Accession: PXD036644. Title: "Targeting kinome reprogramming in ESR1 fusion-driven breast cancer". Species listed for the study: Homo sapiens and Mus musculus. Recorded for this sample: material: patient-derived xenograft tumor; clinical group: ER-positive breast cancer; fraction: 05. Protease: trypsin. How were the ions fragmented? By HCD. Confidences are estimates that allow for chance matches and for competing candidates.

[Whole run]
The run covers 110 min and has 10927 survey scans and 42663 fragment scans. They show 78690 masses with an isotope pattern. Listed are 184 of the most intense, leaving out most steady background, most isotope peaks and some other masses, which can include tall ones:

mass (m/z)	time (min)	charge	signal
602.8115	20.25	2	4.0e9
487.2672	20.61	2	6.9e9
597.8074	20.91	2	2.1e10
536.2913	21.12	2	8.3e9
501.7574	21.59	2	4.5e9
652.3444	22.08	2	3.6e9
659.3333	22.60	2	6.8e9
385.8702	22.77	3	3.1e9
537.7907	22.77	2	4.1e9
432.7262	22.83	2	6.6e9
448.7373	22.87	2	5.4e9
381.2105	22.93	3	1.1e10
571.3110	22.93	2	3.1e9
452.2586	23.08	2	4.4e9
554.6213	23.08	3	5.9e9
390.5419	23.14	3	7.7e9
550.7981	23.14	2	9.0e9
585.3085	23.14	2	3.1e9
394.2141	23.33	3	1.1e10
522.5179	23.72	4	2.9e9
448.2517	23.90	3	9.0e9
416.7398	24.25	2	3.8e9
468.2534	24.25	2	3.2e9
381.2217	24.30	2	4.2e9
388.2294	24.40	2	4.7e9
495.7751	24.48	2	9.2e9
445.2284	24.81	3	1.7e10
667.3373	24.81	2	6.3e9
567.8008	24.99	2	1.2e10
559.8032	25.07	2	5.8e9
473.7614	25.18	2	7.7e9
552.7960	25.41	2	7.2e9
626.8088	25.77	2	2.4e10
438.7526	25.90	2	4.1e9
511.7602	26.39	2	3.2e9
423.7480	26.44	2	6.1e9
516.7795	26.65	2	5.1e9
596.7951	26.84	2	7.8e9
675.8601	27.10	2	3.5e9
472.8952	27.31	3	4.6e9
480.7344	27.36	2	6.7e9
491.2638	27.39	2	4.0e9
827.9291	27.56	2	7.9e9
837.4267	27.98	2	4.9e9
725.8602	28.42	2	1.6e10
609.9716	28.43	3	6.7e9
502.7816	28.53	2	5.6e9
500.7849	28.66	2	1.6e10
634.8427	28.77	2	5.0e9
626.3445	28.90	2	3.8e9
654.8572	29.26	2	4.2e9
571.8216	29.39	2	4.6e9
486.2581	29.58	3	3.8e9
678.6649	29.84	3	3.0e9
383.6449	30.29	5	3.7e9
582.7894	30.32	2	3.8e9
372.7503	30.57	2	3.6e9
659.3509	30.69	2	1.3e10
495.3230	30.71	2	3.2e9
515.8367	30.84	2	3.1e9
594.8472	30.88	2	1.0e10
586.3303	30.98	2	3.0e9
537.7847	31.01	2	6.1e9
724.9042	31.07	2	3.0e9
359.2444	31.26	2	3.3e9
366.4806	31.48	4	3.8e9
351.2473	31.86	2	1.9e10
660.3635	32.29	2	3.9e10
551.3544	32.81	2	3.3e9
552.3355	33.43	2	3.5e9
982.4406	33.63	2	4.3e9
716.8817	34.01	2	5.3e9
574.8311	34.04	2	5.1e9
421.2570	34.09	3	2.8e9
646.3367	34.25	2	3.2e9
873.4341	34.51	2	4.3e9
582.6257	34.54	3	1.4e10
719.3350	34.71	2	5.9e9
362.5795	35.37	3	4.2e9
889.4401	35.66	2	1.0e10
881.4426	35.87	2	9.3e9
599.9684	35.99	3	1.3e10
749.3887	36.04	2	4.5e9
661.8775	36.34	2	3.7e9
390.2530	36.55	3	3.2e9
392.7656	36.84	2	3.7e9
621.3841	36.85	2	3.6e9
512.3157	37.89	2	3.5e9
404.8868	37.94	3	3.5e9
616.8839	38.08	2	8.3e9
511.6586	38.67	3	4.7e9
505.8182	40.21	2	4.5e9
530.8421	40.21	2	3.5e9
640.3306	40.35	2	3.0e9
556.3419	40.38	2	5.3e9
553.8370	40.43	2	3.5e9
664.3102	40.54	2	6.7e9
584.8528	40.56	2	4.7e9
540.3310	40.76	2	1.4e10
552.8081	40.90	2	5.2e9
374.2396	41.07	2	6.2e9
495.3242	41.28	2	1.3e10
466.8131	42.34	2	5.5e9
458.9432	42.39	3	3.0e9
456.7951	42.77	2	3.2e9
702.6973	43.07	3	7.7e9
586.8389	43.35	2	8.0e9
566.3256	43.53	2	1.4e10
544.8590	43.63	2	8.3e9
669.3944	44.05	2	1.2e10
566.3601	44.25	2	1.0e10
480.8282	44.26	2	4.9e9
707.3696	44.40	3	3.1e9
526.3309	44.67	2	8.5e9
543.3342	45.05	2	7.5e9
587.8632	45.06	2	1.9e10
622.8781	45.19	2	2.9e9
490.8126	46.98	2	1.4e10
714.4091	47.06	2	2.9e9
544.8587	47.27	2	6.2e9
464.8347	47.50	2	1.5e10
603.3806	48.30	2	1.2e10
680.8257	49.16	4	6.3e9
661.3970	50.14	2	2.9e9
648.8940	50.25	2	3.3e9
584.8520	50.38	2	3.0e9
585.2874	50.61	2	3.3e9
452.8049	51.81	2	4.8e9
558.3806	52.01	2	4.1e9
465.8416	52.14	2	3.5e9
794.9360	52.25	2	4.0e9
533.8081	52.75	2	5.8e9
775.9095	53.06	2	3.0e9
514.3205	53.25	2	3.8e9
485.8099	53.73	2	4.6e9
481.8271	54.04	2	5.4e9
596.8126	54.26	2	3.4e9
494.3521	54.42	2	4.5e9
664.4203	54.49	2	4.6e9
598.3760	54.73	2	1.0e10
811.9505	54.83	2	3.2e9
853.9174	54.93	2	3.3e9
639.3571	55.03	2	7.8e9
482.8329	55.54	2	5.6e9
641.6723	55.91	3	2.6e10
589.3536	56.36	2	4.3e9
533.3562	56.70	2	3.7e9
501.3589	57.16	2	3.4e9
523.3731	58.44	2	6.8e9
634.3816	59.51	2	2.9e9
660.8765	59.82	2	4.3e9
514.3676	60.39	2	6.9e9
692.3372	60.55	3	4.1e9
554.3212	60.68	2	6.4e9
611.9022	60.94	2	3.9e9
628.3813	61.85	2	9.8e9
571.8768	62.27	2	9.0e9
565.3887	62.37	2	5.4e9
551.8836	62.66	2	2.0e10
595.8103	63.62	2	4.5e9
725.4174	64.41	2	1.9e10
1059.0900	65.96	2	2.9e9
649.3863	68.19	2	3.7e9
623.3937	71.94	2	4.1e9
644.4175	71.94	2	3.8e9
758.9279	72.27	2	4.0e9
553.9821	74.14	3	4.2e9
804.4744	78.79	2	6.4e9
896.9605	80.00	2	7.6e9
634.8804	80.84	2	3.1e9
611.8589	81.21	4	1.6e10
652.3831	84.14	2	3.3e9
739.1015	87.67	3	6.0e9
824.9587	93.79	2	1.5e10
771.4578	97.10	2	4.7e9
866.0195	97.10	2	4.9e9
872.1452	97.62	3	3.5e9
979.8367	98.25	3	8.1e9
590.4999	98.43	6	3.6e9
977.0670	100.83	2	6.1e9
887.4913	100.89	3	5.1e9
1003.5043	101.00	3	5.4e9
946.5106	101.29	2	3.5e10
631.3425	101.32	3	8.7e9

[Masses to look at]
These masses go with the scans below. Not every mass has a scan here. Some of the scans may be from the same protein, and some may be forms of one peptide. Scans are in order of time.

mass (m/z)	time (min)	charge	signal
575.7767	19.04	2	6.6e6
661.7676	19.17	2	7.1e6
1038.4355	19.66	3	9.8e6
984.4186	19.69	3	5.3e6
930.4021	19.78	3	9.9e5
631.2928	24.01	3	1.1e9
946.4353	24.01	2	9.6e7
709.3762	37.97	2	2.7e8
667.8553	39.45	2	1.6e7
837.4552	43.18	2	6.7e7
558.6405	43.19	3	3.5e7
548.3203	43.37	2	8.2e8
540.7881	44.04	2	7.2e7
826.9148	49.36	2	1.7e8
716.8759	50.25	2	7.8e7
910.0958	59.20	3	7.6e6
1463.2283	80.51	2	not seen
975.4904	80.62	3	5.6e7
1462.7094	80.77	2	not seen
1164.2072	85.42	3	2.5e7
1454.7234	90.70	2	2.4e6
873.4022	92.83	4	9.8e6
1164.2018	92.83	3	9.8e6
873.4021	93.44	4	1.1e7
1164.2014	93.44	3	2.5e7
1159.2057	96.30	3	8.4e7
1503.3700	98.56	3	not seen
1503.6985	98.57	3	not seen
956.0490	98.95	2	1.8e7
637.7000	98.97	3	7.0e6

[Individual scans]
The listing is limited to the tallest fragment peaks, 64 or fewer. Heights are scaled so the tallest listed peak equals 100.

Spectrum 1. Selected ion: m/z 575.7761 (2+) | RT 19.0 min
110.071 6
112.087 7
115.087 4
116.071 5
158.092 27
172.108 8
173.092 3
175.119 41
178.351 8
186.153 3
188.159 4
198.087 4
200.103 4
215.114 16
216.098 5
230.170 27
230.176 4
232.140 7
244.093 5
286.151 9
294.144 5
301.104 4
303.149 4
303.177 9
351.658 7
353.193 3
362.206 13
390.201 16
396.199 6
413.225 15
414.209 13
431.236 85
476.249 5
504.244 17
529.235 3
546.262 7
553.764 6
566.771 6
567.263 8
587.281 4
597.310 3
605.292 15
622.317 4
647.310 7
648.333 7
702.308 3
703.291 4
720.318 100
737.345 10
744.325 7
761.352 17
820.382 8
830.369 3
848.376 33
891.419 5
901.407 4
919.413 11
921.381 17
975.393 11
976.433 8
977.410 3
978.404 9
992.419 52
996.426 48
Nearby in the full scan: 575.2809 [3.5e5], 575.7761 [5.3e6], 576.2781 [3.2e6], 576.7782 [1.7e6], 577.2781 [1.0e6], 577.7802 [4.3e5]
Putative IDs: {"(+229.16)-C(+57.02)NTDQAGR": "high, 99%"}
From: DNA replication licensing factor MCM5 (MCM5, P33992)
Explained peaks: 112.087 -> imm. R-NH3, 158.092 -> y1-NH3, 172.108 -> int(QA-CO), 175.119 -> y1, 198.087 -> int(NT-H2O), 200.103 -> int(QA), 215.114 -> y2-NH3, 216.098 -> int(NT), 230.170 -> cleaved tag, 232.140 -> y2, 244.093 -> int(DQ), 286.151 -> y3-NH3, 303.177 -> y3, 362.206 -> a1, 390.201 -> b1, 413.225 -> y4-H2O, 414.209 -> y4-NH3, 431.236 -> y4, 476.249 -> a2, 504.244 -> b2, 529.235 -> y5-NH3, 546.262 -> y5, 566.771 -> precursor-H2O²⁺, 567.263 -> precursor-NH3²⁺, 587.281 -> b3-H2O, 605.292 -> b3, 647.310 -> y6, 702.308 -> b4-H2O, 703.291 -> b4-NH3, 720.318 -> b4, 744.325 -> y7-NH3, 761.352 -> y7, 820.382 -> a5, 830.369 -> b5-H2O, 848.376 -> b5, 891.419 -> a6, 901.407 -> b6-H2O, 919.413 -> b6, 976.433 -> b7

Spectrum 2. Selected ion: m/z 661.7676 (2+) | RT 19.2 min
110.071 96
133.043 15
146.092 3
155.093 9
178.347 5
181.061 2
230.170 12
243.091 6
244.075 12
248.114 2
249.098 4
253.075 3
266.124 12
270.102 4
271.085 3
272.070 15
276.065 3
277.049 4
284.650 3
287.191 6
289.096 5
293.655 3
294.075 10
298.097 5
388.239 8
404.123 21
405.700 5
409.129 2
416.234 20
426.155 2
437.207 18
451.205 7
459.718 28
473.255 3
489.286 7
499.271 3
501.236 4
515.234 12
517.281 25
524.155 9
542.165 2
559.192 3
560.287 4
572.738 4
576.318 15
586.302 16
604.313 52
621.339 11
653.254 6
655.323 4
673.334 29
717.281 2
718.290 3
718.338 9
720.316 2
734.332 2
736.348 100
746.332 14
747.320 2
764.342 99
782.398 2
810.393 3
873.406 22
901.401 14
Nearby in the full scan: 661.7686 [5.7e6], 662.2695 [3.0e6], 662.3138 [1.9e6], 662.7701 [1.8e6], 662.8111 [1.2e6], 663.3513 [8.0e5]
Putative IDs: {"(+229.16)-GETSC(+57.02)HQC(+57.02)D": "high, 99%"}
From: Endosome/lysosome-associated apoptosis and autophagy regulator 1 (ELAPOR1, Q6UXG2)
Explained peaks: 110.071 -> imm. H, 133.043 -> imm. C(cam), 230.170 -> cleaved tag, 266.124 -> int(HQ), 270.102 -> int(C(+57.02)H-CO), 276.065 -> y2-H2O, 287.191 -> b1, 289.096 -> int(QC(+57.02)), 294.075 -> y2, 298.097 -> int(C(+57.02)H), 388.239 -> a2, 404.123 -> y3-H2O, 416.234 -> b2, 426.155 -> int(C(+57.02)HQ), 451.205 -> b6²⁺, 489.286 -> a3, 499.271 -> b3-H2O, 515.234 -> b7²⁺, 517.281 -> b3, 542.165 -> y4-NH3, 559.192 -> y4, 576.318 -> a4, 586.302 -> b4-H2O, 604.313 -> b4, 653.254 -> precursor-NH3²⁺, 736.348 -> a5, 746.332 -> b5-H2O, 764.342 -> b5, 873.406 -> a6, 901.401 -> b6

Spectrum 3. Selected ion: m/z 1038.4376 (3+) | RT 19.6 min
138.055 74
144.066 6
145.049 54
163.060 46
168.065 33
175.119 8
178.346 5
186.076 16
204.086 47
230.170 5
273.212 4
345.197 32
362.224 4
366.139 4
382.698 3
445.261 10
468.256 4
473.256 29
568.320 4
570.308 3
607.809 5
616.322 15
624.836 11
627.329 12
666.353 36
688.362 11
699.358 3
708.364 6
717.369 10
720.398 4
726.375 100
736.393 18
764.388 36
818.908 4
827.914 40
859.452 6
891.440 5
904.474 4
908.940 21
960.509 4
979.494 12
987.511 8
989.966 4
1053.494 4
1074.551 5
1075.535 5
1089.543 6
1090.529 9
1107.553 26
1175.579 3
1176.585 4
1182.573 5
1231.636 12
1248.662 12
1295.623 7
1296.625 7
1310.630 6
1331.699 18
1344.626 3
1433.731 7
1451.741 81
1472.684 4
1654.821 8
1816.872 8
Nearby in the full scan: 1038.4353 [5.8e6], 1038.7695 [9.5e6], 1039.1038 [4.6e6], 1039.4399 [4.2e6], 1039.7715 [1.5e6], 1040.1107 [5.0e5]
Putative IDs: {"(+229.16)-DQPGHPVN(+1864.63)R": "fairly high, 90%"}
From: 2-hydroxyacylsphingosine 1-beta-galactosyltransferase (UGT8, Q16880)
Explained peaks: 138.055 -> HexNAc fragment, 144.066 -> HexNAc fragment, 168.065 -> HexNAc-2H2O, 175.119 -> y1, 186.076 -> HexNAc-H2O, 204.086 -> HexNAc, 230.170 -> cleaved tag, 345.197 -> b1, 366.139 -> HexHexNAc, 382.698 -> b5²⁺, 445.261 -> a2, 468.256 -> y4-NH3, 473.256 -> b2, 570.308 -> b3, 624.836 -> Y0²⁺, 627.329 -> b4, 726.375 -> Y1²⁺, 736.393 -> a5, 764.388 -> b5, 827.914 -> Y2²⁺, 904.474 -> y8, 908.940 -> Y3²⁺, 960.509 -> b7, 989.966 -> Y4²⁺, 1074.551 -> b8, 1248.662 -> Y0, 1451.741 -> Y1, 1654.821 -> Y2, 1816.872 -> Y3

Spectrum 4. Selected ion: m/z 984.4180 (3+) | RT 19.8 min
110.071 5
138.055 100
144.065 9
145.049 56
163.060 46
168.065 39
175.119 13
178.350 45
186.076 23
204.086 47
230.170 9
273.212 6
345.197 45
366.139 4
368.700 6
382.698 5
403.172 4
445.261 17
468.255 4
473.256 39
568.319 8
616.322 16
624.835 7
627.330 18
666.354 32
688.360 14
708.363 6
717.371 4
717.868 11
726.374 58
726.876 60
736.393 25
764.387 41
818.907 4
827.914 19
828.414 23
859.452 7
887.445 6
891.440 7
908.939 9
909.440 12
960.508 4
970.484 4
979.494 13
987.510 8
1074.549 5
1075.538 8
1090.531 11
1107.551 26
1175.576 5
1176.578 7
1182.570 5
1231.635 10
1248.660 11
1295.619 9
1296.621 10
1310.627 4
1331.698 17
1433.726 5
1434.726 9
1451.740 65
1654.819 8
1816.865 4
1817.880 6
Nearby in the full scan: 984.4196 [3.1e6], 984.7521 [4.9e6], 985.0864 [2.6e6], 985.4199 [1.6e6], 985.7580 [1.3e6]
Putative IDs: {"(+229.16)-DQPGHPVN(+1702.58)R": "fairly high, 90%"}
From: 2-hydroxyacylsphingosine 1-beta-galactosyltransferase (UGT8, Q16880)
Explained peaks: 110.071 -> imm. H, 138.055 -> HexNAc fragment, 144.065 -> HexNAc fragment, 168.065 -> HexNAc-2H2O, 175.119 -> y1, 186.076 -> HexNAc-H2O, 204.086 -> HexNAc, 230.170 -> cleaved tag, 345.197 -> b1, 366.139 -> HexHexNAc, 382.698 -> b5²⁺, 445.261 -> a2, 468.255 -> y4-NH3, 473.256 -> b2, 624.835 -> Y0²⁺, 627.330 -> b4, 726.374 -> Y1²⁺, 726.876 -> Y1²⁺ 13C, 736.393 -> a5, 764.387 -> b5, 827.914 -> Y2²⁺, 828.414 -> Y2²⁺ 13C, 887.445 -> y8-NH3, 908.939 -> Y3²⁺, 909.440 -> Y3²⁺ 13C, 960.508 -> b7, 1074.549 -> b8, 1248.660 -> Y0, 1451.740 -> Y1, 1654.819 -> Y2, 1816.865 -> Y3, 1817.880 -> Y3 13C

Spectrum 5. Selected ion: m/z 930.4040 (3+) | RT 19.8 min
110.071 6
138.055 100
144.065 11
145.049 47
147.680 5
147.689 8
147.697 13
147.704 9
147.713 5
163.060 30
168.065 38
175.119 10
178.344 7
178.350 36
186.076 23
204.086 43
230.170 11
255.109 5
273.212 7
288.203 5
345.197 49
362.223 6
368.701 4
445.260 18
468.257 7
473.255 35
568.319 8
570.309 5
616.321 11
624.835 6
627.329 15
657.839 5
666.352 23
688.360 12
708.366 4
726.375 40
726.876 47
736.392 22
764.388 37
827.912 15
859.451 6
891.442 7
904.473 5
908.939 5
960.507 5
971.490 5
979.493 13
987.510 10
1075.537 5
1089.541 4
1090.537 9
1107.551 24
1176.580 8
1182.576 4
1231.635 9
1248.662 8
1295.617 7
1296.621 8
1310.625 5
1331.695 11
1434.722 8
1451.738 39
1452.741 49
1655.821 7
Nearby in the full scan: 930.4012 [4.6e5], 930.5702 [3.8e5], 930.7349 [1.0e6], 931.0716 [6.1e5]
Putative IDs: {"(+229.16)-DQPGHPVN(+1540.53)R": "fairly high, 90%"}
From: 2-hydroxyacylsphingosine 1-beta-galactosyltransferase (UGT8, Q16880)
Explained peaks: 110.071 -> imm. H, 138.055 -> HexNAc fragment, 144.065 -> HexNAc fragment, 168.065 -> HexNAc-2H2O, 175.119 -> y1, 186.076 -> HexNAc-H2O, 204.086 -> HexNAc, 230.170 -> cleaved tag, 345.197 -> b1, 445.260 -> a2, 468.257 -> y4-NH3, 473.255 -> b2, 570.309 -> b3, 624.835 -> Y0²⁺, 627.329 -> b4, 726.375 -> Y1²⁺, 726.876 -> Y1²⁺ 13C, 736.392 -> a5, 764.388 -> b5, 827.912 -> Y2²⁺, 904.473 -> y8, 908.939 -> Y3²⁺, 960.507 -> b7, 1248.662 -> Y0, 1451.738 -> Y1, 1452.741 -> Y1 13C

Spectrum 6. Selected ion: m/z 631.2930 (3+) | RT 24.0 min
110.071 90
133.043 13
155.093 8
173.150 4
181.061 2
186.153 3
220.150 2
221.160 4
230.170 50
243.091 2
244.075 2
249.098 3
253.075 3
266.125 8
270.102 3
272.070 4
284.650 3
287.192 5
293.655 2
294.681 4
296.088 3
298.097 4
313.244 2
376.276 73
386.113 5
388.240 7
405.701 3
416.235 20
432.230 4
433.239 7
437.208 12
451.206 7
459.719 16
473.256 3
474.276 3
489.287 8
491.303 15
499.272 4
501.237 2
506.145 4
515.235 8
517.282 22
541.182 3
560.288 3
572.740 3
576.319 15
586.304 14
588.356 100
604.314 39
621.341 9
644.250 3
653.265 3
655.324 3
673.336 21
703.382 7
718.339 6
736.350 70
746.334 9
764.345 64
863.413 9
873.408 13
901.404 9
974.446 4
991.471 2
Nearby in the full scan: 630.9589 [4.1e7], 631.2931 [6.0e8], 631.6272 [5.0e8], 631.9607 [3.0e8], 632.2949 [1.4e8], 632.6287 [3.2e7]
Compared with scan 2, the neutral mass is about 569.34 Da heavier. Shared peaks include scan 2's b1, b2, b3, b4, b5, b6, b6²⁺ and b7²⁺. Moved by the same mass: scan 2's y2 to 863.413 (y5 here).
Putative IDs: {"(+229.16)-GETSC(+57.02)HQC(+57.02)DPDK(+229.16)": "high, 99%"}
From: Endosome/lysosome-associated apoptosis and autophagy regulator 1 (ELAPOR1, Q6UXG2)
Explained peaks: 110.071 -> imm. H, 133.043 -> imm. C(cam), 230.170 -> cleaved tag, 266.125 -> int(HQ), 270.102 -> int(C(+57.02)H-CO), 287.192 -> b1, 294.681 -> y3²⁺, 298.097 -> int(C(+57.02)H), 376.276 -> y1, 388.240 -> a2, 416.235 -> b2, 451.206 -> b6²⁺, 474.276 -> y2-NH3, 489.287 -> a3, 491.303 -> y2, 499.272 -> b3-H2O, 515.235 -> b7²⁺, 517.282 -> b3, 541.182 -> int(HQC(+57.02)D), 576.319 -> a4, 586.304 -> b4-H2O, 588.356 -> y3, 604.314 -> b4, 644.250 -> b9-NH3²⁺, 703.382 -> y4, 736.350 -> a5, 746.334 -> b5-H2O, 764.345 -> b5, 863.413 -> y5, 873.408 -> a6, 901.404 -> b6, 974.446 -> y6-NH3, 991.471 -> y6

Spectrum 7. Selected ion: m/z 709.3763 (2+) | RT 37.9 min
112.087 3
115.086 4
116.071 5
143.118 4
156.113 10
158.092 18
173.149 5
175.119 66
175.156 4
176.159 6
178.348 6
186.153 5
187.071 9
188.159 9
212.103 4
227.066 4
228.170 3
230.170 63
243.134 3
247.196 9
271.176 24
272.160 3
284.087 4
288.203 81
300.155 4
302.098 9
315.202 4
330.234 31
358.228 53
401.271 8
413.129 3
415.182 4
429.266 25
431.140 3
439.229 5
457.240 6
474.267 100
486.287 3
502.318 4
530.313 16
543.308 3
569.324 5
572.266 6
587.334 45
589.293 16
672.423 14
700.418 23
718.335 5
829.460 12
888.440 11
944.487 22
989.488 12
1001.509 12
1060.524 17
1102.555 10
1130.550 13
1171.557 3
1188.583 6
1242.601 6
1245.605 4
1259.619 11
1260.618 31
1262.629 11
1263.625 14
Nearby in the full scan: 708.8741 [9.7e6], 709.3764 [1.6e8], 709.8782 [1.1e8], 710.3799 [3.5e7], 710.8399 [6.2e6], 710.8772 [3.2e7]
Putative IDs: {"(+229.16)-QATGIEDGELR": "high, 99%"}
From: Cullin-4B (CUL4B, Q13620)
Explained peaks: 112.087 -> imm. R-NH3, 158.092 -> y1-NH3, 175.119 -> y1, 187.071 -> int(GE), 230.170 -> cleaved tag, 243.134 -> int(IE), 271.176 -> y2-NH3, 272.160 -> int(TGI), 284.087 -> int(EDG-H2O), 288.203 -> y2, 300.155 -> int(GIE), 302.098 -> int(EDG), 330.234 -> a1, 358.228 -> b1, 401.271 -> a2, 415.182 -> int(GIED), 429.266 -> b2, 431.140 -> int(EDGE), 457.240 -> y4-NH3, 474.267 -> y4, 502.318 -> a3, 530.313 -> b3, 569.324 -> b4-H2O, 572.266 -> y5-NH3, 587.334 -> b4, 589.293 -> y5, 672.423 -> a5, 700.418 -> b5, 718.335 -> y6, 829.460 -> b6, 888.440 -> y8, 944.487 -> b7, 989.488 -> y9, 1001.509 -> b8, 1060.524 -> y10, 1102.555 -> a9, 1130.550 -> b9

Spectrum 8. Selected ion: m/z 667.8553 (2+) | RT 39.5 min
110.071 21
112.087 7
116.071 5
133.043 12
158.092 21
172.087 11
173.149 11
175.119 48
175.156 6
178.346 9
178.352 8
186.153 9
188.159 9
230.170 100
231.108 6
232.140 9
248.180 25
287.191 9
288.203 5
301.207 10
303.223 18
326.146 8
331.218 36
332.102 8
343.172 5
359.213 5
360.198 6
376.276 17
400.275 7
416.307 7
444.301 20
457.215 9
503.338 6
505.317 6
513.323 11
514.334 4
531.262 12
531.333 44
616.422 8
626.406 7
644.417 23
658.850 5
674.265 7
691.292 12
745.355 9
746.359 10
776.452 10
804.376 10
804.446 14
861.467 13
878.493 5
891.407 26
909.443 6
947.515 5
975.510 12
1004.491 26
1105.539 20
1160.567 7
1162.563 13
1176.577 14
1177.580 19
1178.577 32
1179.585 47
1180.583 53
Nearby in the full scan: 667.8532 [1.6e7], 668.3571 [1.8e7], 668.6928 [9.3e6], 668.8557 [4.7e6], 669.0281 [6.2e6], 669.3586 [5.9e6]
Putative IDs: {"(+229.16)-TLSLC(+57.02)GNQGR": "high, 99%"}
From: Endosome/lysosome-associated apoptosis and autophagy regulator 1 (ELAPOR1, Q6UXG2)
Explained peaks: 112.087 -> imm. R-NH3, 133.043 -> imm. C(cam), 158.092 -> y1-NH3, 175.119 -> y1, 230.170 -> cleaved tag, 232.140 -> y2, 303.223 -> a1, 331.218 -> b1, 332.102 -> int(C(+57.02)GN), 343.172 -> y3-NH3, 360.198 -> y3, 416.307 -> a2, 444.301 -> b2, 457.215 -> y4-NH3, 503.338 -> a3, 513.323 -> b3-H2O, 531.262 -> y5, 531.333 -> b3, 616.422 -> a4, 626.406 -> b4-H2O, 644.417 -> b4, 658.850 -> precursor-H2O²⁺, 674.265 -> y6-NH3, 691.292 -> y6, 776.452 -> a5, 804.376 -> y7, 804.446 -> b5, 861.467 -> b6, 891.407 -> y8, 947.515 -> a7, 975.510 -> b7, 1004.491 -> y9

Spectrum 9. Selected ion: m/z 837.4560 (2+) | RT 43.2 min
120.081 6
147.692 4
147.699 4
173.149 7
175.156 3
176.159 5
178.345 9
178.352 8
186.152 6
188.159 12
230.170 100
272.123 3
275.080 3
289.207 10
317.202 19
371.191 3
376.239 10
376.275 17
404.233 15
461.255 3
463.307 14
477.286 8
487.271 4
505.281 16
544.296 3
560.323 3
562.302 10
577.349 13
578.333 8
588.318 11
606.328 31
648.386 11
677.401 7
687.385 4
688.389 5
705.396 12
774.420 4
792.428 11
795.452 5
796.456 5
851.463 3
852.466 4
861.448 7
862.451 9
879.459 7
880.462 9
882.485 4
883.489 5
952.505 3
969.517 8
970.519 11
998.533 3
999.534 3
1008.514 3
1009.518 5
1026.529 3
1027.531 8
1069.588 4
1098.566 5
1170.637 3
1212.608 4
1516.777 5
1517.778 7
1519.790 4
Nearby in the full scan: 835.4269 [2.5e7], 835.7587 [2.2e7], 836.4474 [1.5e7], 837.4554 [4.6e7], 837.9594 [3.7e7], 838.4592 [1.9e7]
Putative IDs: {"(+229.16)-SSTTVSSFANSK(+229.16)": "high, 99%"}
From: Cullin-4B (CUL4B, Q13620)
Explained peaks: 120.081 -> imm. F, 230.170 -> cleaved tag, 289.207 -> a1, 317.202 -> b1, 376.239 -> a2, 376.275 -> y1, 404.233 -> b2, 463.307 -> y2, 477.286 -> a3, 487.271 -> b3-H2O, 505.281 -> b3, 560.323 -> y3-NH3, 577.349 -> y3, 578.333 -> a4, 588.318 -> b4-H2O, 606.328 -> b4, 648.386 -> y4, 677.401 -> a5, 687.385 -> b5-H2O, 705.396 -> b5, 774.420 -> b6-H2O, 792.428 -> b6, 795.452 -> y5, 851.463 -> a7, 861.448 -> b7-H2O, 879.459 -> b7, 882.485 -> y6, 969.517 -> y7, 998.533 -> a8, 999.534 -> a8 13C, 1008.514 -> b8-H2O, 1026.529 -> b8

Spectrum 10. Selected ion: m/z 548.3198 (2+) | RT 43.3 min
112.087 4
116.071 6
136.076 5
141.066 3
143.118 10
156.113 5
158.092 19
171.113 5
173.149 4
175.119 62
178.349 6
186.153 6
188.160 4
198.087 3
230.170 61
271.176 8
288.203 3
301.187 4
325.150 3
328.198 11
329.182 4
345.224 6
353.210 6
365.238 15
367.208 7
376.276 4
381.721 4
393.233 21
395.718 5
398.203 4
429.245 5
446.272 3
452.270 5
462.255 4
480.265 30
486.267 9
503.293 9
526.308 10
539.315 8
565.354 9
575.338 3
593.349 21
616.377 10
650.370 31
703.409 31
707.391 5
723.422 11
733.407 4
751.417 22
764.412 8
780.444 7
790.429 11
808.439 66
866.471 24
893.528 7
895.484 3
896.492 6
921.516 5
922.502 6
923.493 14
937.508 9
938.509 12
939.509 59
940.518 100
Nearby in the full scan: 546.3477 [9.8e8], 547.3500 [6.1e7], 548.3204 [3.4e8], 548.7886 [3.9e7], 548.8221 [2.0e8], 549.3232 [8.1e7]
Putative IDs: {"(+229.16)-YSLGTGIR": "high, 99%"}
From: Endosome/lysosome-associated apoptosis and autophagy regulator 1 (ELAPOR1, Q6UXG2)
Explained peaks: 112.087 -> imm. R-NH3, 136.076 -> imm. Y, 143.118 -> int(LG-CO), 158.092 -> y1-NH3, 171.113 -> int(LG), 175.119 -> y1, 230.170 -> cleaved tag, 271.176 -> y2-NH3, 288.203 -> y2, 328.198 -> y3-NH3, 329.182 -> int(LGTG), 345.224 -> y3, 365.238 -> a1, 393.233 -> b1, 429.245 -> y4-NH3, 446.272 -> y4, 452.270 -> a2, 462.255 -> b2-H2O, 480.265 -> b2, 486.267 -> y5-NH3, 503.293 -> y5, 539.315 -> precursor-H2O²⁺, 565.354 -> a3, 575.338 -> b3-H2O, 593.349 -> b3, 616.377 -> y6, 650.370 -> b4, 703.409 -> y7, 723.422 -> a5, 733.407 -> b5-H2O, 751.417 -> b5, 780.444 -> a6, 790.429 -> b6-H2O, 808.439 -> b6, 893.528 -> a7, 921.516 -> b7

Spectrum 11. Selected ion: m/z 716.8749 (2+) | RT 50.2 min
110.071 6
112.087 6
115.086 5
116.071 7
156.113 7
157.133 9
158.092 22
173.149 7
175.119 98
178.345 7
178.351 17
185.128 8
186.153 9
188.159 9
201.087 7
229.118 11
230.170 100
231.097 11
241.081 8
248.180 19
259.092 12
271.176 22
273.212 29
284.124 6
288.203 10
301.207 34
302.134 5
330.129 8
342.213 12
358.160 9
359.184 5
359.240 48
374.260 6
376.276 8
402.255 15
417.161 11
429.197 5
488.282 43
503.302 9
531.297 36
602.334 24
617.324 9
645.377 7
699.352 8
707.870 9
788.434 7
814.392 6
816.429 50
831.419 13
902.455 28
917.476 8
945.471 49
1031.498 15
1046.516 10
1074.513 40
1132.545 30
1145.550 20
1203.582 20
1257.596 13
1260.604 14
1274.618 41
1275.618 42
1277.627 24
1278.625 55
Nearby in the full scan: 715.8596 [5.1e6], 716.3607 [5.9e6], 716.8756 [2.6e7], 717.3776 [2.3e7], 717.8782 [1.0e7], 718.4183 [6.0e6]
Putative IDs: {"(+229.16)-ATEADVEEALR": "high, 99%"}
From: DNA replication licensing factor MCM5 (MCM5, P33992)
Explained peaks: 112.087 -> imm. R-NH3, 157.133 -> int(AL-CO), 158.092 -> y1-NH3, 175.119 -> y1, 185.128 -> int(AL), 201.087 -> int(EA), 229.118 -> int(VE), 230.170 -> cleaved tag, 231.097 -> int(TE), 241.081 -> int(EE-H2O), 259.092 -> int(EE), 271.176 -> y2-NH3, 273.212 -> a1, 284.124 -> int(TEA-H2O), 288.203 -> y2, 301.207 -> b1, 302.134 -> int(TEA), 330.129 -> int(EEA), 342.213 -> y3-NH3, 358.160 -> int(VEE), 359.240 -> y3, 374.260 -> a2, 402.255 -> b2, 417.161 -> int(TEAD), 429.197 -> int(VEEA), 488.282 -> y4, 503.302 -> a3, 531.297 -> b3, 602.334 -> b4, 617.324 -> y5, 699.352 -> b5-H2O, 707.870 -> precursor-H2O²⁺, 788.434 -> a6, 814.392 -> y7-NH3, 816.429 -> b6, 831.419 -> y7, 902.455 -> y8, 917.476 -> a7, 945.471 -> b7, 1031.498 -> y9, 1046.516 -> a8, 1074.513 -> b8, 1132.545 -> y10, 1145.550 -> b9

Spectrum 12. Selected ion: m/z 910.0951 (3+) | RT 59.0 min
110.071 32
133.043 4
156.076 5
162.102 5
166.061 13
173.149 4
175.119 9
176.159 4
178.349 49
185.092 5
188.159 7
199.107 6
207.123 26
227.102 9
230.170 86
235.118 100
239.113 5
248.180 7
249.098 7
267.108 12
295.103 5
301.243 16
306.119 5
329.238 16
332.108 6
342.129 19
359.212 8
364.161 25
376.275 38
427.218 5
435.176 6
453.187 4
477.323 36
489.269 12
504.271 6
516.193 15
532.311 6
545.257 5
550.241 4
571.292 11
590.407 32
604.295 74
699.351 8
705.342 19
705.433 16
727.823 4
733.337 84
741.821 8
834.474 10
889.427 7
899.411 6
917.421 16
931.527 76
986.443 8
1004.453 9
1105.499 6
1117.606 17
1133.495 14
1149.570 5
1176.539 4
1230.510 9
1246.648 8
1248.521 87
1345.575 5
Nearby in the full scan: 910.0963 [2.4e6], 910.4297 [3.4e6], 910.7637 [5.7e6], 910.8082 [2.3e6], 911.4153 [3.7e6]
Putative IDs: {"(+229.16)-VC(+57.02)DEPSSEDPHEWPEDITK(+229.16)": "high, 99%"}
From: Inactive rhomboid protein 1 (RHBDF1, Q96CC6)
Explained peaks: 110.071 -> imm. H, 133.043 -> imm. C(cam), 185.092 -> int(PS), 199.107 -> int(EP-CO), 207.123 -> int(PH-CO), 227.102 -> int(EP), 230.170 -> cleaved tag, 235.118 -> int(PH), 239.113 -> int(HE-CO), 249.098 -> int(HE-H2O), 267.108 -> int(HE), 301.243 -> a1, 329.238 -> b1, 332.108 -> int(SED), 342.129 -> int(DEP), 364.161 -> int(PHE), 376.275 -> y1, 435.176 -> int(HEW-H2O), 453.187 -> int(HEW), 477.323 -> y2, 489.269 -> b2, 516.193 -> int(PSSED), 550.241 -> int(PHEW), 590.407 -> y3, 604.295 -> b3, 705.342 -> a4, 705.433 -> y4, 733.337 -> b4, 741.821 -> b11²⁺, 834.474 -> y5, 889.427 -> a6, 899.411 -> b6-H2O, 917.421 -> b6, 931.527 -> y6, 986.443 -> b7-H2O, 1004.453 -> b7, 1105.499 -> a8, 1117.606 -> y7, 1133.495 -> b8, 1230.510 -> b9-H2O, 1246.648 -> y8, 1248.521 -> b9, 1345.575 -> b10

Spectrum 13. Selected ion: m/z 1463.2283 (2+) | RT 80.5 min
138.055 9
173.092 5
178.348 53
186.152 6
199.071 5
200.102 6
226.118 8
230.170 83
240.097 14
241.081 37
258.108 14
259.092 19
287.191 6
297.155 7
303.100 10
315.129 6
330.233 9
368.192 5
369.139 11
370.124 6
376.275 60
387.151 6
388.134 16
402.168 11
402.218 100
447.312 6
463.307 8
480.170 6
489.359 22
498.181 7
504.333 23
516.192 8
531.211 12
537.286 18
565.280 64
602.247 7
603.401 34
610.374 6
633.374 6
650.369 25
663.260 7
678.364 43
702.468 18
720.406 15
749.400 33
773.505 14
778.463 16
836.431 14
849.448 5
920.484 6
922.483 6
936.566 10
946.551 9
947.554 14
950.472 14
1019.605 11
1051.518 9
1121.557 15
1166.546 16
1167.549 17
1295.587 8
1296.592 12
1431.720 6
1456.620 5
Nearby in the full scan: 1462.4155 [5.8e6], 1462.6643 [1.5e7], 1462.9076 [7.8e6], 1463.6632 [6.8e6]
Putative IDs: {"(+229.16)-GDYIASNTDEC(+57.02)TATLM(+15.99)YAVNLK(+229.16) via the M+1 peak": "high, 99%"}
From: Endosome/lysosome-associated apoptosis and autophagy regulator 1 (ELAPOR1, Q6UXG2)
Explained peaks: 173.092 -> int(TA), 230.170 -> cleaved tag, 287.191 -> b1, 376.275 -> y1, 402.218 -> b2, 489.359 -> y2, 537.286 -> a3, 565.280 -> b3, 603.401 -> y3, 650.369 -> a4, 678.364 -> b4, 702.468 -> y4, 749.400 -> b5, 773.505 -> y5, 836.431 -> b6, 922.483 -> a7, 936.566 -> y6, 950.472 -> b7, 1019.605 -> y7-CH4SO, 1051.518 -> b8, 1166.546 -> b9, 1167.549 -> b9 13C, 1295.587 -> b10, 1296.592 -> b10 13C

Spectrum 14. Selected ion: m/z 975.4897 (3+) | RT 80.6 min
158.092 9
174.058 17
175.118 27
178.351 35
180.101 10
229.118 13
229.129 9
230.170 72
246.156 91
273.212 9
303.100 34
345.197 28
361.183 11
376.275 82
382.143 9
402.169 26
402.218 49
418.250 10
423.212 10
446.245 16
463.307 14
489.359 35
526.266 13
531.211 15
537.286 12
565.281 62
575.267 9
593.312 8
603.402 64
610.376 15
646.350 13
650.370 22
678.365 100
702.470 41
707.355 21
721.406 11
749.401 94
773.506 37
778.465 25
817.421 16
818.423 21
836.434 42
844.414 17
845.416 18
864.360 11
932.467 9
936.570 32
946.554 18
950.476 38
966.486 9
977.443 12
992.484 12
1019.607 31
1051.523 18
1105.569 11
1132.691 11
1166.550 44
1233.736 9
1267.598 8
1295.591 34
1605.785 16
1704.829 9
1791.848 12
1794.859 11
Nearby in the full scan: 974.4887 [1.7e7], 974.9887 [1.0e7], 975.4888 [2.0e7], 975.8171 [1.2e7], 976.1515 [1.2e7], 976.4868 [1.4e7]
Putative IDs: {"(+229.16)-GDYIASNTDEC(+57.02)TATLM(+15.99)YAVNLK(+229.16)": "fairly high, 90%"}
From: Endosome/lysosome-associated apoptosis and autophagy regulator 1 (ELAPOR1, Q6UXG2)
Explained peaks: 230.170 -> cleaved tag, 376.275 -> y1, 382.143 -> int(M(+15.99)YA), 402.218 -> b2, 489.359 -> y2, 537.286 -> a3, 565.281 -> b3, 603.402 -> y3, 650.370 -> a4, 678.365 -> b4, 702.470 -> y4, 721.406 -> a5, 749.401 -> b5, 773.506 -> y5, 818.423 -> b6-H2O, 836.434 -> b6, 932.467 -> b7-H2O, 936.570 -> y6, 950.476 -> b7, 1019.607 -> y7-CH4SO, 1051.523 -> b8, 1132.691 -> y8-CH4SO, 1166.550 -> b9, 1233.736 -> y9-CH4SO, 1267.598 -> a10, 1295.591 -> b10

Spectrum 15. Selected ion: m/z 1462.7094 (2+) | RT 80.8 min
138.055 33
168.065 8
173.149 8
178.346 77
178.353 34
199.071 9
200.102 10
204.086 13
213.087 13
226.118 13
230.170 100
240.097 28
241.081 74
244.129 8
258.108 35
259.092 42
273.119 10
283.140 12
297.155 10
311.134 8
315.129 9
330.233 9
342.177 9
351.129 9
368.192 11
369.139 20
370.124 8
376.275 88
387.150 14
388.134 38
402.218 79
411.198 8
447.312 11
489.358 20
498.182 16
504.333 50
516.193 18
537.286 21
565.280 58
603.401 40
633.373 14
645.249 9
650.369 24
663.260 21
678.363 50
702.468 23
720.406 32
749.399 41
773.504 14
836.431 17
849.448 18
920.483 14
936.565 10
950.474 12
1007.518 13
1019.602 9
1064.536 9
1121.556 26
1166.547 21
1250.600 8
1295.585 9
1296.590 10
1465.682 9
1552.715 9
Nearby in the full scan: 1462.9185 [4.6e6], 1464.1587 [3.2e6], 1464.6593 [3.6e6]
The same neutral mass as scan 14, in a different charge state and at about the same time. Shared peaks include that scan's b9, b10, y1, y2, y3, y4, y5 and y6.
Putative IDs: {"(+229.16)-GDYIASNTDEC(+57.02)TATLM(+15.99)YAVNLK(+229.16)": "fairly high, 90%"}
From: Endosome/lysosome-associated apoptosis and autophagy regulator 1 (ELAPOR1, Q6UXG2)
Explained peaks: 230.170 -> cleaved tag, 273.119 -> int(ASN), 376.275 -> y1, 402.218 -> b2, 489.358 -> y2, 537.286 -> a3, 565.280 -> b3, 603.401 -> y3, 650.369 -> a4, 678.363 -> b4, 702.468 -> y4, 749.399 -> b5, 773.504 -> y5, 836.431 -> b6, 936.565 -> y6, 950.474 -> b7, 1019.602 -> y7-CH4SO, 1166.547 -> b9, 1295.585 -> b10, 1296.590 -> b10 13C

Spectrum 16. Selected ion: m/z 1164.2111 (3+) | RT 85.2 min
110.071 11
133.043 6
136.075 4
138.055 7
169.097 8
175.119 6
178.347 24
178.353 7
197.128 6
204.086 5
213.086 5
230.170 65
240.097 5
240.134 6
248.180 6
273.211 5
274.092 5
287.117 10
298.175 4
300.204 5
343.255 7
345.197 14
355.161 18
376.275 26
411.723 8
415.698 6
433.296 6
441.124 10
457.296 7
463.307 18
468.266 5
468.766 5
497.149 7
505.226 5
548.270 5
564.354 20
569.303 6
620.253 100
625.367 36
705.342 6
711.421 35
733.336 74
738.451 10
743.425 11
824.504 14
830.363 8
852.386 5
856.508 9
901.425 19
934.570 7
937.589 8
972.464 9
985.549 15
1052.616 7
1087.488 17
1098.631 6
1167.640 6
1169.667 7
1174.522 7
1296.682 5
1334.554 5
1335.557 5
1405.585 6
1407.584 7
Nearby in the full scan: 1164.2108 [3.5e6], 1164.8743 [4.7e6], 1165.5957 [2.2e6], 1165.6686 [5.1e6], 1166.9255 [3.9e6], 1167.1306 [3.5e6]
Putative IDs: {"(+229.16)-DC(+57.02)DLPAADSC(+57.02)AIM(+15.99)EGEDVEDDLIFTSK(+229.16)": "fairly high, 90%"}
From: Endosome/lysosome-associated apoptosis and autophagy regulator 1 (ELAPOR1, Q6UXG2)
Explained peaks: 133.043 -> imm. C(cam), 169.097 -> int(PA), 230.170 -> cleaved tag, 240.134 -> int(PAA), 345.197 -> b1, 355.161 -> int(PAAD), 376.275 -> y1, 463.307 -> y2, 505.226 -> b2, 564.354 -> y3, 620.253 -> b3, 705.342 -> a4, 711.421 -> y4, 733.336 -> b4, 824.504 -> y5, 901.425 -> b6, 937.589 -> y6, 972.464 -> b7, 1052.616 -> y7, 1087.488 -> b8, 1167.640 -> y8, 1174.522 -> b9, 1296.682 -> y9, 1334.554 -> b10, 1335.557 -> b10 13C, 1405.585 -> b11

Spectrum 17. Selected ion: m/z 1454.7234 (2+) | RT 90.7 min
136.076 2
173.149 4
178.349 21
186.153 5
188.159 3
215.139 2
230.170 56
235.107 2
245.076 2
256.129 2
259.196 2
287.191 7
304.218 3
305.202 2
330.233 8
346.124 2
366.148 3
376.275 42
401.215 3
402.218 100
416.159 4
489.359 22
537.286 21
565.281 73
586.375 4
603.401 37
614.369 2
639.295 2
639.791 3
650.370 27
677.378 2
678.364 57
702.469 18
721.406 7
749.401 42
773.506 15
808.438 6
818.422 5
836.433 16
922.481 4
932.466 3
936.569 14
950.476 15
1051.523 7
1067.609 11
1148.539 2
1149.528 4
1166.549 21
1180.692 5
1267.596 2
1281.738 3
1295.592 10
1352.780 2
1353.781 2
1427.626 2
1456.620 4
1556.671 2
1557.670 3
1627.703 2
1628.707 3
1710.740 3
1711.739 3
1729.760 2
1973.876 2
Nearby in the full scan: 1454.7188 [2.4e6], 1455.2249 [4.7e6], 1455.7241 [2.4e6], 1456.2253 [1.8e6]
Against scan 15, the neutral mass is about 15.97 Da lighter. The peaks in common include that scan's b9, b10, y1, y2, y3, y4, y5 and y6.
Putative IDs: {"(+229.16)-GDYIASNTDEC(+57.02)TATLMYAVNLK(+229.16)": "high, 99%"}
From: Endosome/lysosome-associated apoptosis and autophagy regulator 1 (ELAPOR1, Q6UXG2)
Explained peaks: 136.076 -> imm. Y, 215.139 -> int(TL), 230.170 -> cleaved tag, 235.107 -> int(YA), 245.076 -> int(DE), 259.196 -> a1, 287.191 -> b1, 346.124 -> int(TDE), 366.148 -> int(MYA), 376.275 -> y1, 402.218 -> b2, 489.359 -> y2, 537.286 -> a3, 565.281 -> b3, 586.375 -> y3-NH3, 603.401 -> y3, 650.370 -> a4, 678.364 -> b4, 702.469 -> y4, 721.406 -> a5, 749.401 -> b5, 773.506 -> y5, 808.438 -> a6, 818.422 -> b6-H2O, 836.433 -> b6, 922.481 -> a7, 932.466 -> b7-H2O, 936.569 -> y6, 950.476 -> b7, 1051.523 -> b8, 1067.609 -> y7, 1148.539 -> b9-H2O, 1149.528 -> b9-NH3, 1166.549 -> b9, 1180.692 -> y8, 1267.596 -> a10, 1281.738 -> y9, 1295.592 -> b10, 1352.780 -> y10, 1353.781 -> y10 13C, 1556.671 -> b12, 1557.670 -> b12 13C, 1627.703 -> b13, 1628.707 -> b13 13C, 1710.740 -> b14-H2O, 1711.739 -> b14-NH3

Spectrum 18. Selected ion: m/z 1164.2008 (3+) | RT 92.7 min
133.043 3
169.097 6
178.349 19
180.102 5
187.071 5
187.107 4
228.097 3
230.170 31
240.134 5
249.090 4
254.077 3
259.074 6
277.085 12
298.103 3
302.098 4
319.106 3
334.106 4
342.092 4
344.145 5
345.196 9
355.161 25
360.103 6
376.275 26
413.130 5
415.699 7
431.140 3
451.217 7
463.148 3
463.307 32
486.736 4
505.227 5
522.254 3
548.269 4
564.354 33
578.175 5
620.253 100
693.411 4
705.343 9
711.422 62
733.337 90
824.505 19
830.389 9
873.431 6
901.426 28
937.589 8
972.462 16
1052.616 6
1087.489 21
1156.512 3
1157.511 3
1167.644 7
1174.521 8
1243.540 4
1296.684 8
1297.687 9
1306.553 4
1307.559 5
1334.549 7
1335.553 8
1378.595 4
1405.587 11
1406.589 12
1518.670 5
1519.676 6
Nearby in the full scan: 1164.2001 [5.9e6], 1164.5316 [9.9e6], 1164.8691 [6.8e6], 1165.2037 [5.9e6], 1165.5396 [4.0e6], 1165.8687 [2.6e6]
The same precursor as scan 16, but 8 min later. The peaks in common include that scan's y2, y3, y4, y5, y6, y7, y8 and y9.
Putative IDs: {"(+229.16)-DC(+57.02)DLPAADSC(+57.02)AIM(+15.99)EGEDVEDDLIFTSK(+229.16)": "high, 99%"}
From: Endosome/lysosome-associated apoptosis and autophagy regulator 1 (ELAPOR1, Q6UXG2)
Explained peaks: 133.043 -> imm. C(cam), 169.097 -> int(PA), 187.071 -> int(AD), 230.170 -> cleaved tag, 240.134 -> int(PAA), 249.090 -> int(M(+15.99)E-CO), 259.074 -> int(M(+15.99)E-H2O), 277.085 -> int(M(+15.99)E), 302.098 -> int(GED), 319.106 -> int(SC(+57.02)A), 334.106 -> int(M(+15.99)EG), 342.092 -> int(EDD-H2O), 344.145 -> int(EDV), 345.196 -> b1, 355.161 -> int(PAAD), 360.103 -> int(EDD), 376.275 -> y1, 431.140 -> int(EGED), 463.148 -> int(M(+15.99)EGE), 463.307 -> y2, 505.227 -> b2, 564.354 -> y3, 620.253 -> b3, 693.411 -> y4-H2O, 705.343 -> a4, 711.422 -> y4, 733.337 -> b4, 824.505 -> y5, 830.389 -> b5, 873.431 -> a6, 901.426 -> b6, 937.589 -> y6, 972.462 -> b7, 1052.616 -> y7, 1087.489 -> b8, 1156.512 -> b9-H2O, 1157.511 -> b9-H2O 13C, 1167.644 -> y8, 1174.521 -> b9, 1296.684 -> y9, 1297.687 -> y9 13C, 1306.553 -> a10, 1307.559 -> a10 13C, 1334.549 -> b10, 1335.553 -> b10 13C, 1405.587 -> b11, 1406.589 -> b11 13C, 1518.670 -> b12, 1519.676 -> b12 13C

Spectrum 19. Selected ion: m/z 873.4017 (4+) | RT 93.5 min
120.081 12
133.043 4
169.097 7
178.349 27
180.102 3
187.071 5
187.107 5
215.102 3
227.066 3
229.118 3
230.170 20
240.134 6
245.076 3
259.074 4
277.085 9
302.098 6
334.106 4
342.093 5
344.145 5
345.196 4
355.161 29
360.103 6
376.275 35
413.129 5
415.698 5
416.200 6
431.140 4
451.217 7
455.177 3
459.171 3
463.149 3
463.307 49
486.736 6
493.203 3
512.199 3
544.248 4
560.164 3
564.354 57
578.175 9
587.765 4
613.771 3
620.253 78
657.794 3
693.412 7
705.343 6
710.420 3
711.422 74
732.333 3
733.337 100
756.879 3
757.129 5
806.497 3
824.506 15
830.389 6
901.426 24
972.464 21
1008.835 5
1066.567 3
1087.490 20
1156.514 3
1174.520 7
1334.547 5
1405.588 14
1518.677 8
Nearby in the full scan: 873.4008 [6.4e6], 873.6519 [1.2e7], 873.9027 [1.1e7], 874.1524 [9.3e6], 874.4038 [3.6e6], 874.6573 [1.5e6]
Same neutral mass as scan 18, in a different charge state. Shared peaks include that scan's b10, b11, b12, y1, y2, y3, y4 and y5.
Putative IDs: {"(+229.16)-DC(+57.02)DLPAADSC(+57.02)AIM(+15.99)EGEDVEDDLIFTSK(+229.16)": "high, 99%"}
From: Endosome/lysosome-associated apoptosis and autophagy regulator 1 (ELAPOR1, Q6UXG2)
Explained peaks: 120.081 -> imm. F, 133.043 -> imm. C(cam), 169.097 -> int(PA), 187.071 -> int(AD), 187.107 -> int(DV-CO), 215.102 -> int(DV), 227.066 -> int(ED-H2O), 229.118 -> int(DL), 230.170 -> cleaved tag, 240.134 -> int(PAA), 245.076 -> int(ED), 259.074 -> int(M(+15.99)E-H2O), 277.085 -> int(M(+15.99)E), 302.098 -> int(GED), 334.106 -> int(M(+15.99)EG), 342.093 -> int(EDD-H2O), 344.145 -> int(EDV), 345.196 -> b1, 355.161 -> int(PAAD), 360.103 -> int(EDD), 376.275 -> y1, 431.140 -> int(EGED), 459.171 -> int(DVED), 463.149 -> int(M(+15.99)EGE), 463.307 -> y2, 564.354 -> y3, 620.253 -> b3, 693.412 -> y4-H2O, 705.343 -> a4, 711.422 -> y4, 733.337 -> b4, 806.497 -> y5-H2O, 824.506 -> y5, 830.389 -> b5, 901.426 -> b6, 972.464 -> b7, 1087.490 -> b8, 1156.514 -> b9-H2O, 1174.520 -> b9, 1334.547 -> b10, 1405.588 -> b11, 1518.677 -> b12

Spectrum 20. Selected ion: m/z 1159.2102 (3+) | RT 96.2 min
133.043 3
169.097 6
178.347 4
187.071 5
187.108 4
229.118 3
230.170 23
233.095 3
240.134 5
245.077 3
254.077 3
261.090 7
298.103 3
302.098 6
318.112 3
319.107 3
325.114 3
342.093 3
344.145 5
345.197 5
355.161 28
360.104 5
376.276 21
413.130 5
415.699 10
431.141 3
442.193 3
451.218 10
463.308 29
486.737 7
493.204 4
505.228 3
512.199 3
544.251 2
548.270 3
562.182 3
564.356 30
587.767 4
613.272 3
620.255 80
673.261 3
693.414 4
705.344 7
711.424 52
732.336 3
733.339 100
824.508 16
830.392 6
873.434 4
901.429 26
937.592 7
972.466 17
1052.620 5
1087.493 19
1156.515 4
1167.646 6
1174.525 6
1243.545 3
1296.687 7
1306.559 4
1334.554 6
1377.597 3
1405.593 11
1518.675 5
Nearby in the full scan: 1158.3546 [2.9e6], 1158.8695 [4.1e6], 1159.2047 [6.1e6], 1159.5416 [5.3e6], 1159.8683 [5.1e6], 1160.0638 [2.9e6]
Putative IDs: {"(+229.16)-DC(+57.02)DLPAADSC(+57.02)AIMEGEDVEDDLIFTSK(+229.16) via the M+1 peak": "high, 99%"}
From: Endosome/lysosome-associated apoptosis and autophagy regulator 1 (ELAPOR1, Q6UXG2)
Explained peaks: 133.043 -> imm. C(cam), 169.097 -> int(PA), 187.071 -> int(AD), 229.118 -> int(DL), 230.170 -> cleaved tag, 233.095 -> int(ME-CO), 240.134 -> int(PAA), 245.077 -> int(ED), 261.090 -> int(ME), 302.098 -> int(GED), 318.112 -> int(MEG), 319.107 -> int(SC(+57.02)A), 342.093 -> int(EDD-H2O), 344.145 -> int(EDV), 345.197 -> b1, 355.161 -> int(PAAD), 360.104 -> int(EDD), 376.276 -> y1, 431.141 -> int(EGED), 442.193 -> int(PAADS), 463.308 -> y2, 505.228 -> b2, 564.356 -> y3, 620.255 -> b3, 693.414 -> y4-H2O, 705.344 -> a4, 711.424 -> y4, 733.339 -> b4, 824.508 -> y5, 830.392 -> b5, 873.434 -> a6, 901.429 -> b6, 937.592 -> y6, 972.466 -> b7, 1052.620 -> y7, 1087.493 -> b8, 1156.515 -> b9-H2O, 1167.646 -> y8, 1174.525 -> b9, 1296.687 -> y9, 1306.559 -> a10, 1334.554 -> b10, 1377.597 -> a11, 1405.593 -> b11, 1518.675 -> b12

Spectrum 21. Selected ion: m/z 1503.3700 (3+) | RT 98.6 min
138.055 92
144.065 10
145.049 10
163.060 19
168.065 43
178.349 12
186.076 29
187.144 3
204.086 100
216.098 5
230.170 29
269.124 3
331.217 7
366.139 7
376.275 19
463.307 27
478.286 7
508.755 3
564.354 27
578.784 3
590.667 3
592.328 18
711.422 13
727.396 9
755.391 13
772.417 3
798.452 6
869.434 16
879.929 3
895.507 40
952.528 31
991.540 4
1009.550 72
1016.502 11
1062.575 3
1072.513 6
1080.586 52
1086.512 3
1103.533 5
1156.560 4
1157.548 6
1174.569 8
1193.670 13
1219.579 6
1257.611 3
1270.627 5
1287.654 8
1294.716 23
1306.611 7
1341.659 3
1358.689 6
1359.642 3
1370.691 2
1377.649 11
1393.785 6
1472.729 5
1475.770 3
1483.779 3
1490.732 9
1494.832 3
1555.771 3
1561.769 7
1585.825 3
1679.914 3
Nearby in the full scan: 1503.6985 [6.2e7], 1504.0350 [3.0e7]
Putative IDs: unidentified

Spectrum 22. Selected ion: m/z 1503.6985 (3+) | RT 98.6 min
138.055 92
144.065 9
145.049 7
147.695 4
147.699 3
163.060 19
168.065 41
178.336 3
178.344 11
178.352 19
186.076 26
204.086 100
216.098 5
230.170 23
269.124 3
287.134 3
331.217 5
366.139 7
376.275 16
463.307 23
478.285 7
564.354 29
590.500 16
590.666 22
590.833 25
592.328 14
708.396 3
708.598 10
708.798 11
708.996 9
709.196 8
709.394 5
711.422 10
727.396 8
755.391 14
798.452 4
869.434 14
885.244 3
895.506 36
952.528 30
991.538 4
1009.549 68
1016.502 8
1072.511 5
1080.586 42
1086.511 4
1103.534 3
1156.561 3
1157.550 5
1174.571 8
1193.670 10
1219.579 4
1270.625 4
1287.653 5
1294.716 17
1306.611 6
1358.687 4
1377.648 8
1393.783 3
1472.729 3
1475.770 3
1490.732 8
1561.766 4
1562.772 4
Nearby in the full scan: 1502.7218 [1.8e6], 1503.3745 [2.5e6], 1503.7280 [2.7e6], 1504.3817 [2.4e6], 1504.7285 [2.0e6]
Putative IDs: not identified

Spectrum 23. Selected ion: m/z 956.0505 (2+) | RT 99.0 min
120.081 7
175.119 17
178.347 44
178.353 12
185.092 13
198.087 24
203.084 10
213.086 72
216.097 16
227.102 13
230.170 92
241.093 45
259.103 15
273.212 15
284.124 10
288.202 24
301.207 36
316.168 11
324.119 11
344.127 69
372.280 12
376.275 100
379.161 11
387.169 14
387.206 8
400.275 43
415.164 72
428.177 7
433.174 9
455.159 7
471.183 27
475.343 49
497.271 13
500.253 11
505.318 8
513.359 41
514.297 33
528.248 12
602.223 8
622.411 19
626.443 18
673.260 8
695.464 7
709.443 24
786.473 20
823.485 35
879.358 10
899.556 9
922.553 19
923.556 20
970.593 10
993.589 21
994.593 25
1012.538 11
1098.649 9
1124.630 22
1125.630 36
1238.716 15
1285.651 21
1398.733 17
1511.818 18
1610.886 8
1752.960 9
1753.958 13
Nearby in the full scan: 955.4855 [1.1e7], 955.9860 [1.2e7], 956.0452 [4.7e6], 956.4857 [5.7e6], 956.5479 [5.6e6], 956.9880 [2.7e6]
Putative IDs: {"(+229.16)-AVLIC(+57.02)LAQLGEPELR": "high, 99%"}
From: Telomere length regulation protein TEL2 homolog (TELO2, Q9Y4R8)
Explained peaks: 175.119 -> y1, 230.170 -> cleaved tag, 273.212 -> a1, 284.124 -> int(GEP), 288.202 -> y2, 301.207 -> b1, 372.280 -> a2, 387.206 -> int(LIC(+57.02)), 400.275 -> b2, 497.271 -> y4-NH3, 513.359 -> b3, 514.297 -> y4, 626.443 -> b4, 786.473 -> b5, 899.556 -> b6, 970.593 -> b7, 1012.538 -> y9, 1098.649 -> b8, 1125.630 -> y10, 1285.651 -> y11, 1398.733 -> y12, 1511.818 -> y13, 1610.886 -> y14

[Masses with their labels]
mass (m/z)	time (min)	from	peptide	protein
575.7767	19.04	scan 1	(+229.16)-C(+57.02)NTDQAGR	MCM5
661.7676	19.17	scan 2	(+229.16)-GETSC(+57.02)HQC(+57.02)D	ELAPOR1
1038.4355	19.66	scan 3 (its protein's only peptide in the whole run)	(+229.16)-DQPGHPVN(+1864.63)R	UGT8 (rests on one peptide)
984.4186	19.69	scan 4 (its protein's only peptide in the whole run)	(+229.16)-DQPGHPVN(+1702.58)R	UGT8 (rests on one peptide)
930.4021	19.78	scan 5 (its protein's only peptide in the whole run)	(+229.16)-DQPGHPVN(+1540.53)R	UGT8 (rests on one peptide)
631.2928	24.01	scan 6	(+229.16)-GETSC(+57.02)HQC(+57.02)DPDK(+229.16)	ELAPOR1
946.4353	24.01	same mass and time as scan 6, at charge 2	(+229.16)-GETSC(+57.02)HQC(+57.02)DPDK(+229.16)	ELAPOR1
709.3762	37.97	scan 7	(+229.16)-QATGIEDGELR	CUL4B
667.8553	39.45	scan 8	(+229.16)-TLSLC(+57.02)GNQGR	ELAPOR1
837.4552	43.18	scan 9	(+229.16)-SSTTVSSFANSK(+229.16)	CUL4B
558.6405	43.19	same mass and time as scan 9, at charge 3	(+229.16)-SSTTVSSFANSK(+229.16)	CUL4B
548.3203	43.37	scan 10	(+229.16)-YSLGTGIR	ELAPOR1
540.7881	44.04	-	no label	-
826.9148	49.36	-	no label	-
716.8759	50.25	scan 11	(+229.16)-ATEADVEEALR	MCM5
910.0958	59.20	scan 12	(+229.16)-VC(+57.02)DEPSSEDPHEWPEDITK(+229.16)	RHBDF1
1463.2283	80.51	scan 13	(+229.16)-GDYIASNTDEC(+57.02)TATLM(+15.99)YAVNLK(+229.16) via the M+1 peak	ELAPOR1
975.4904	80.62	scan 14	(+229.16)-GDYIASNTDEC(+57.02)TATLM(+15.99)YAVNLK(+229.16)	ELAPOR1
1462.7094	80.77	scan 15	(+229.16)-GDYIASNTDEC(+57.02)TATLM(+15.99)YAVNLK(+229.16)	ELAPOR1
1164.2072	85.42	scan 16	(+229.16)-DC(+57.02)DLPAADSC(+57.02)AIM(+15.99)EGEDVEDDLIFTSK(+229.16)	ELAPOR1
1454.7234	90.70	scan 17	(+229.16)-GDYIASNTDEC(+57.02)TATLMYAVNLK(+229.16)	ELAPOR1
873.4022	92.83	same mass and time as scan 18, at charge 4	(+229.16)-DC(+57.02)DLPAADSC(+57.02)AIM(+15.99)EGEDVEDDLIFTSK(+229.16)	ELAPOR1
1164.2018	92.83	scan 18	(+229.16)-DC(+57.02)DLPAADSC(+57.02)AIM(+15.99)EGEDVEDDLIFTSK(+229.16)	ELAPOR1
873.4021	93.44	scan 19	(+229.16)-DC(+57.02)DLPAADSC(+57.02)AIM(+15.99)EGEDVEDDLIFTSK(+229.16)	ELAPOR1
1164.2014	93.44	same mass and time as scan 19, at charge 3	(+229.16)-DC(+57.02)DLPAADSC(+57.02)AIM(+15.99)EGEDVEDDLIFTSK(+229.16)	ELAPOR1
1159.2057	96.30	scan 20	(+229.16)-DC(+57.02)DLPAADSC(+57.02)AIMEGEDVEDDLIFTSK(+229.16) via the M+1 peak	ELAPOR1
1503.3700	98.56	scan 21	no label	-
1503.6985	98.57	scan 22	no label	-
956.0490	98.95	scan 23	(+229.16)-AVLIC(+57.02)LAQLGEPELR	TELO2
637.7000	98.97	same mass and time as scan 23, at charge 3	(+229.16)-AVLIC(+57.02)LAQLGEPELR	TELO2

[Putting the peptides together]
- Scans 1 and 11: 2 peptides of DNA replication licensing factor MCM5 (MCM5, P33992). These scans cover residues 197-204 and 632-642 of its 734 residues.
- Scans 2, 6, 8, 10, 13, 14, 15, 16, 17, 18, 19 and 20: 6 peptides of Endosome/lysosome-associated apoptosis and autophagy regulator 1 (ELAPOR1, Q6UXG2). These scans cover residues 116-123, 163-184, 304-315, 700-709 and 952-978 of its 1013 residues.
- Scans 7 and 9: 2 peptides of Cullin-4B (CUL4B, Q13620). These scans cover residues 179-190 and 769-779 of its 913 residues.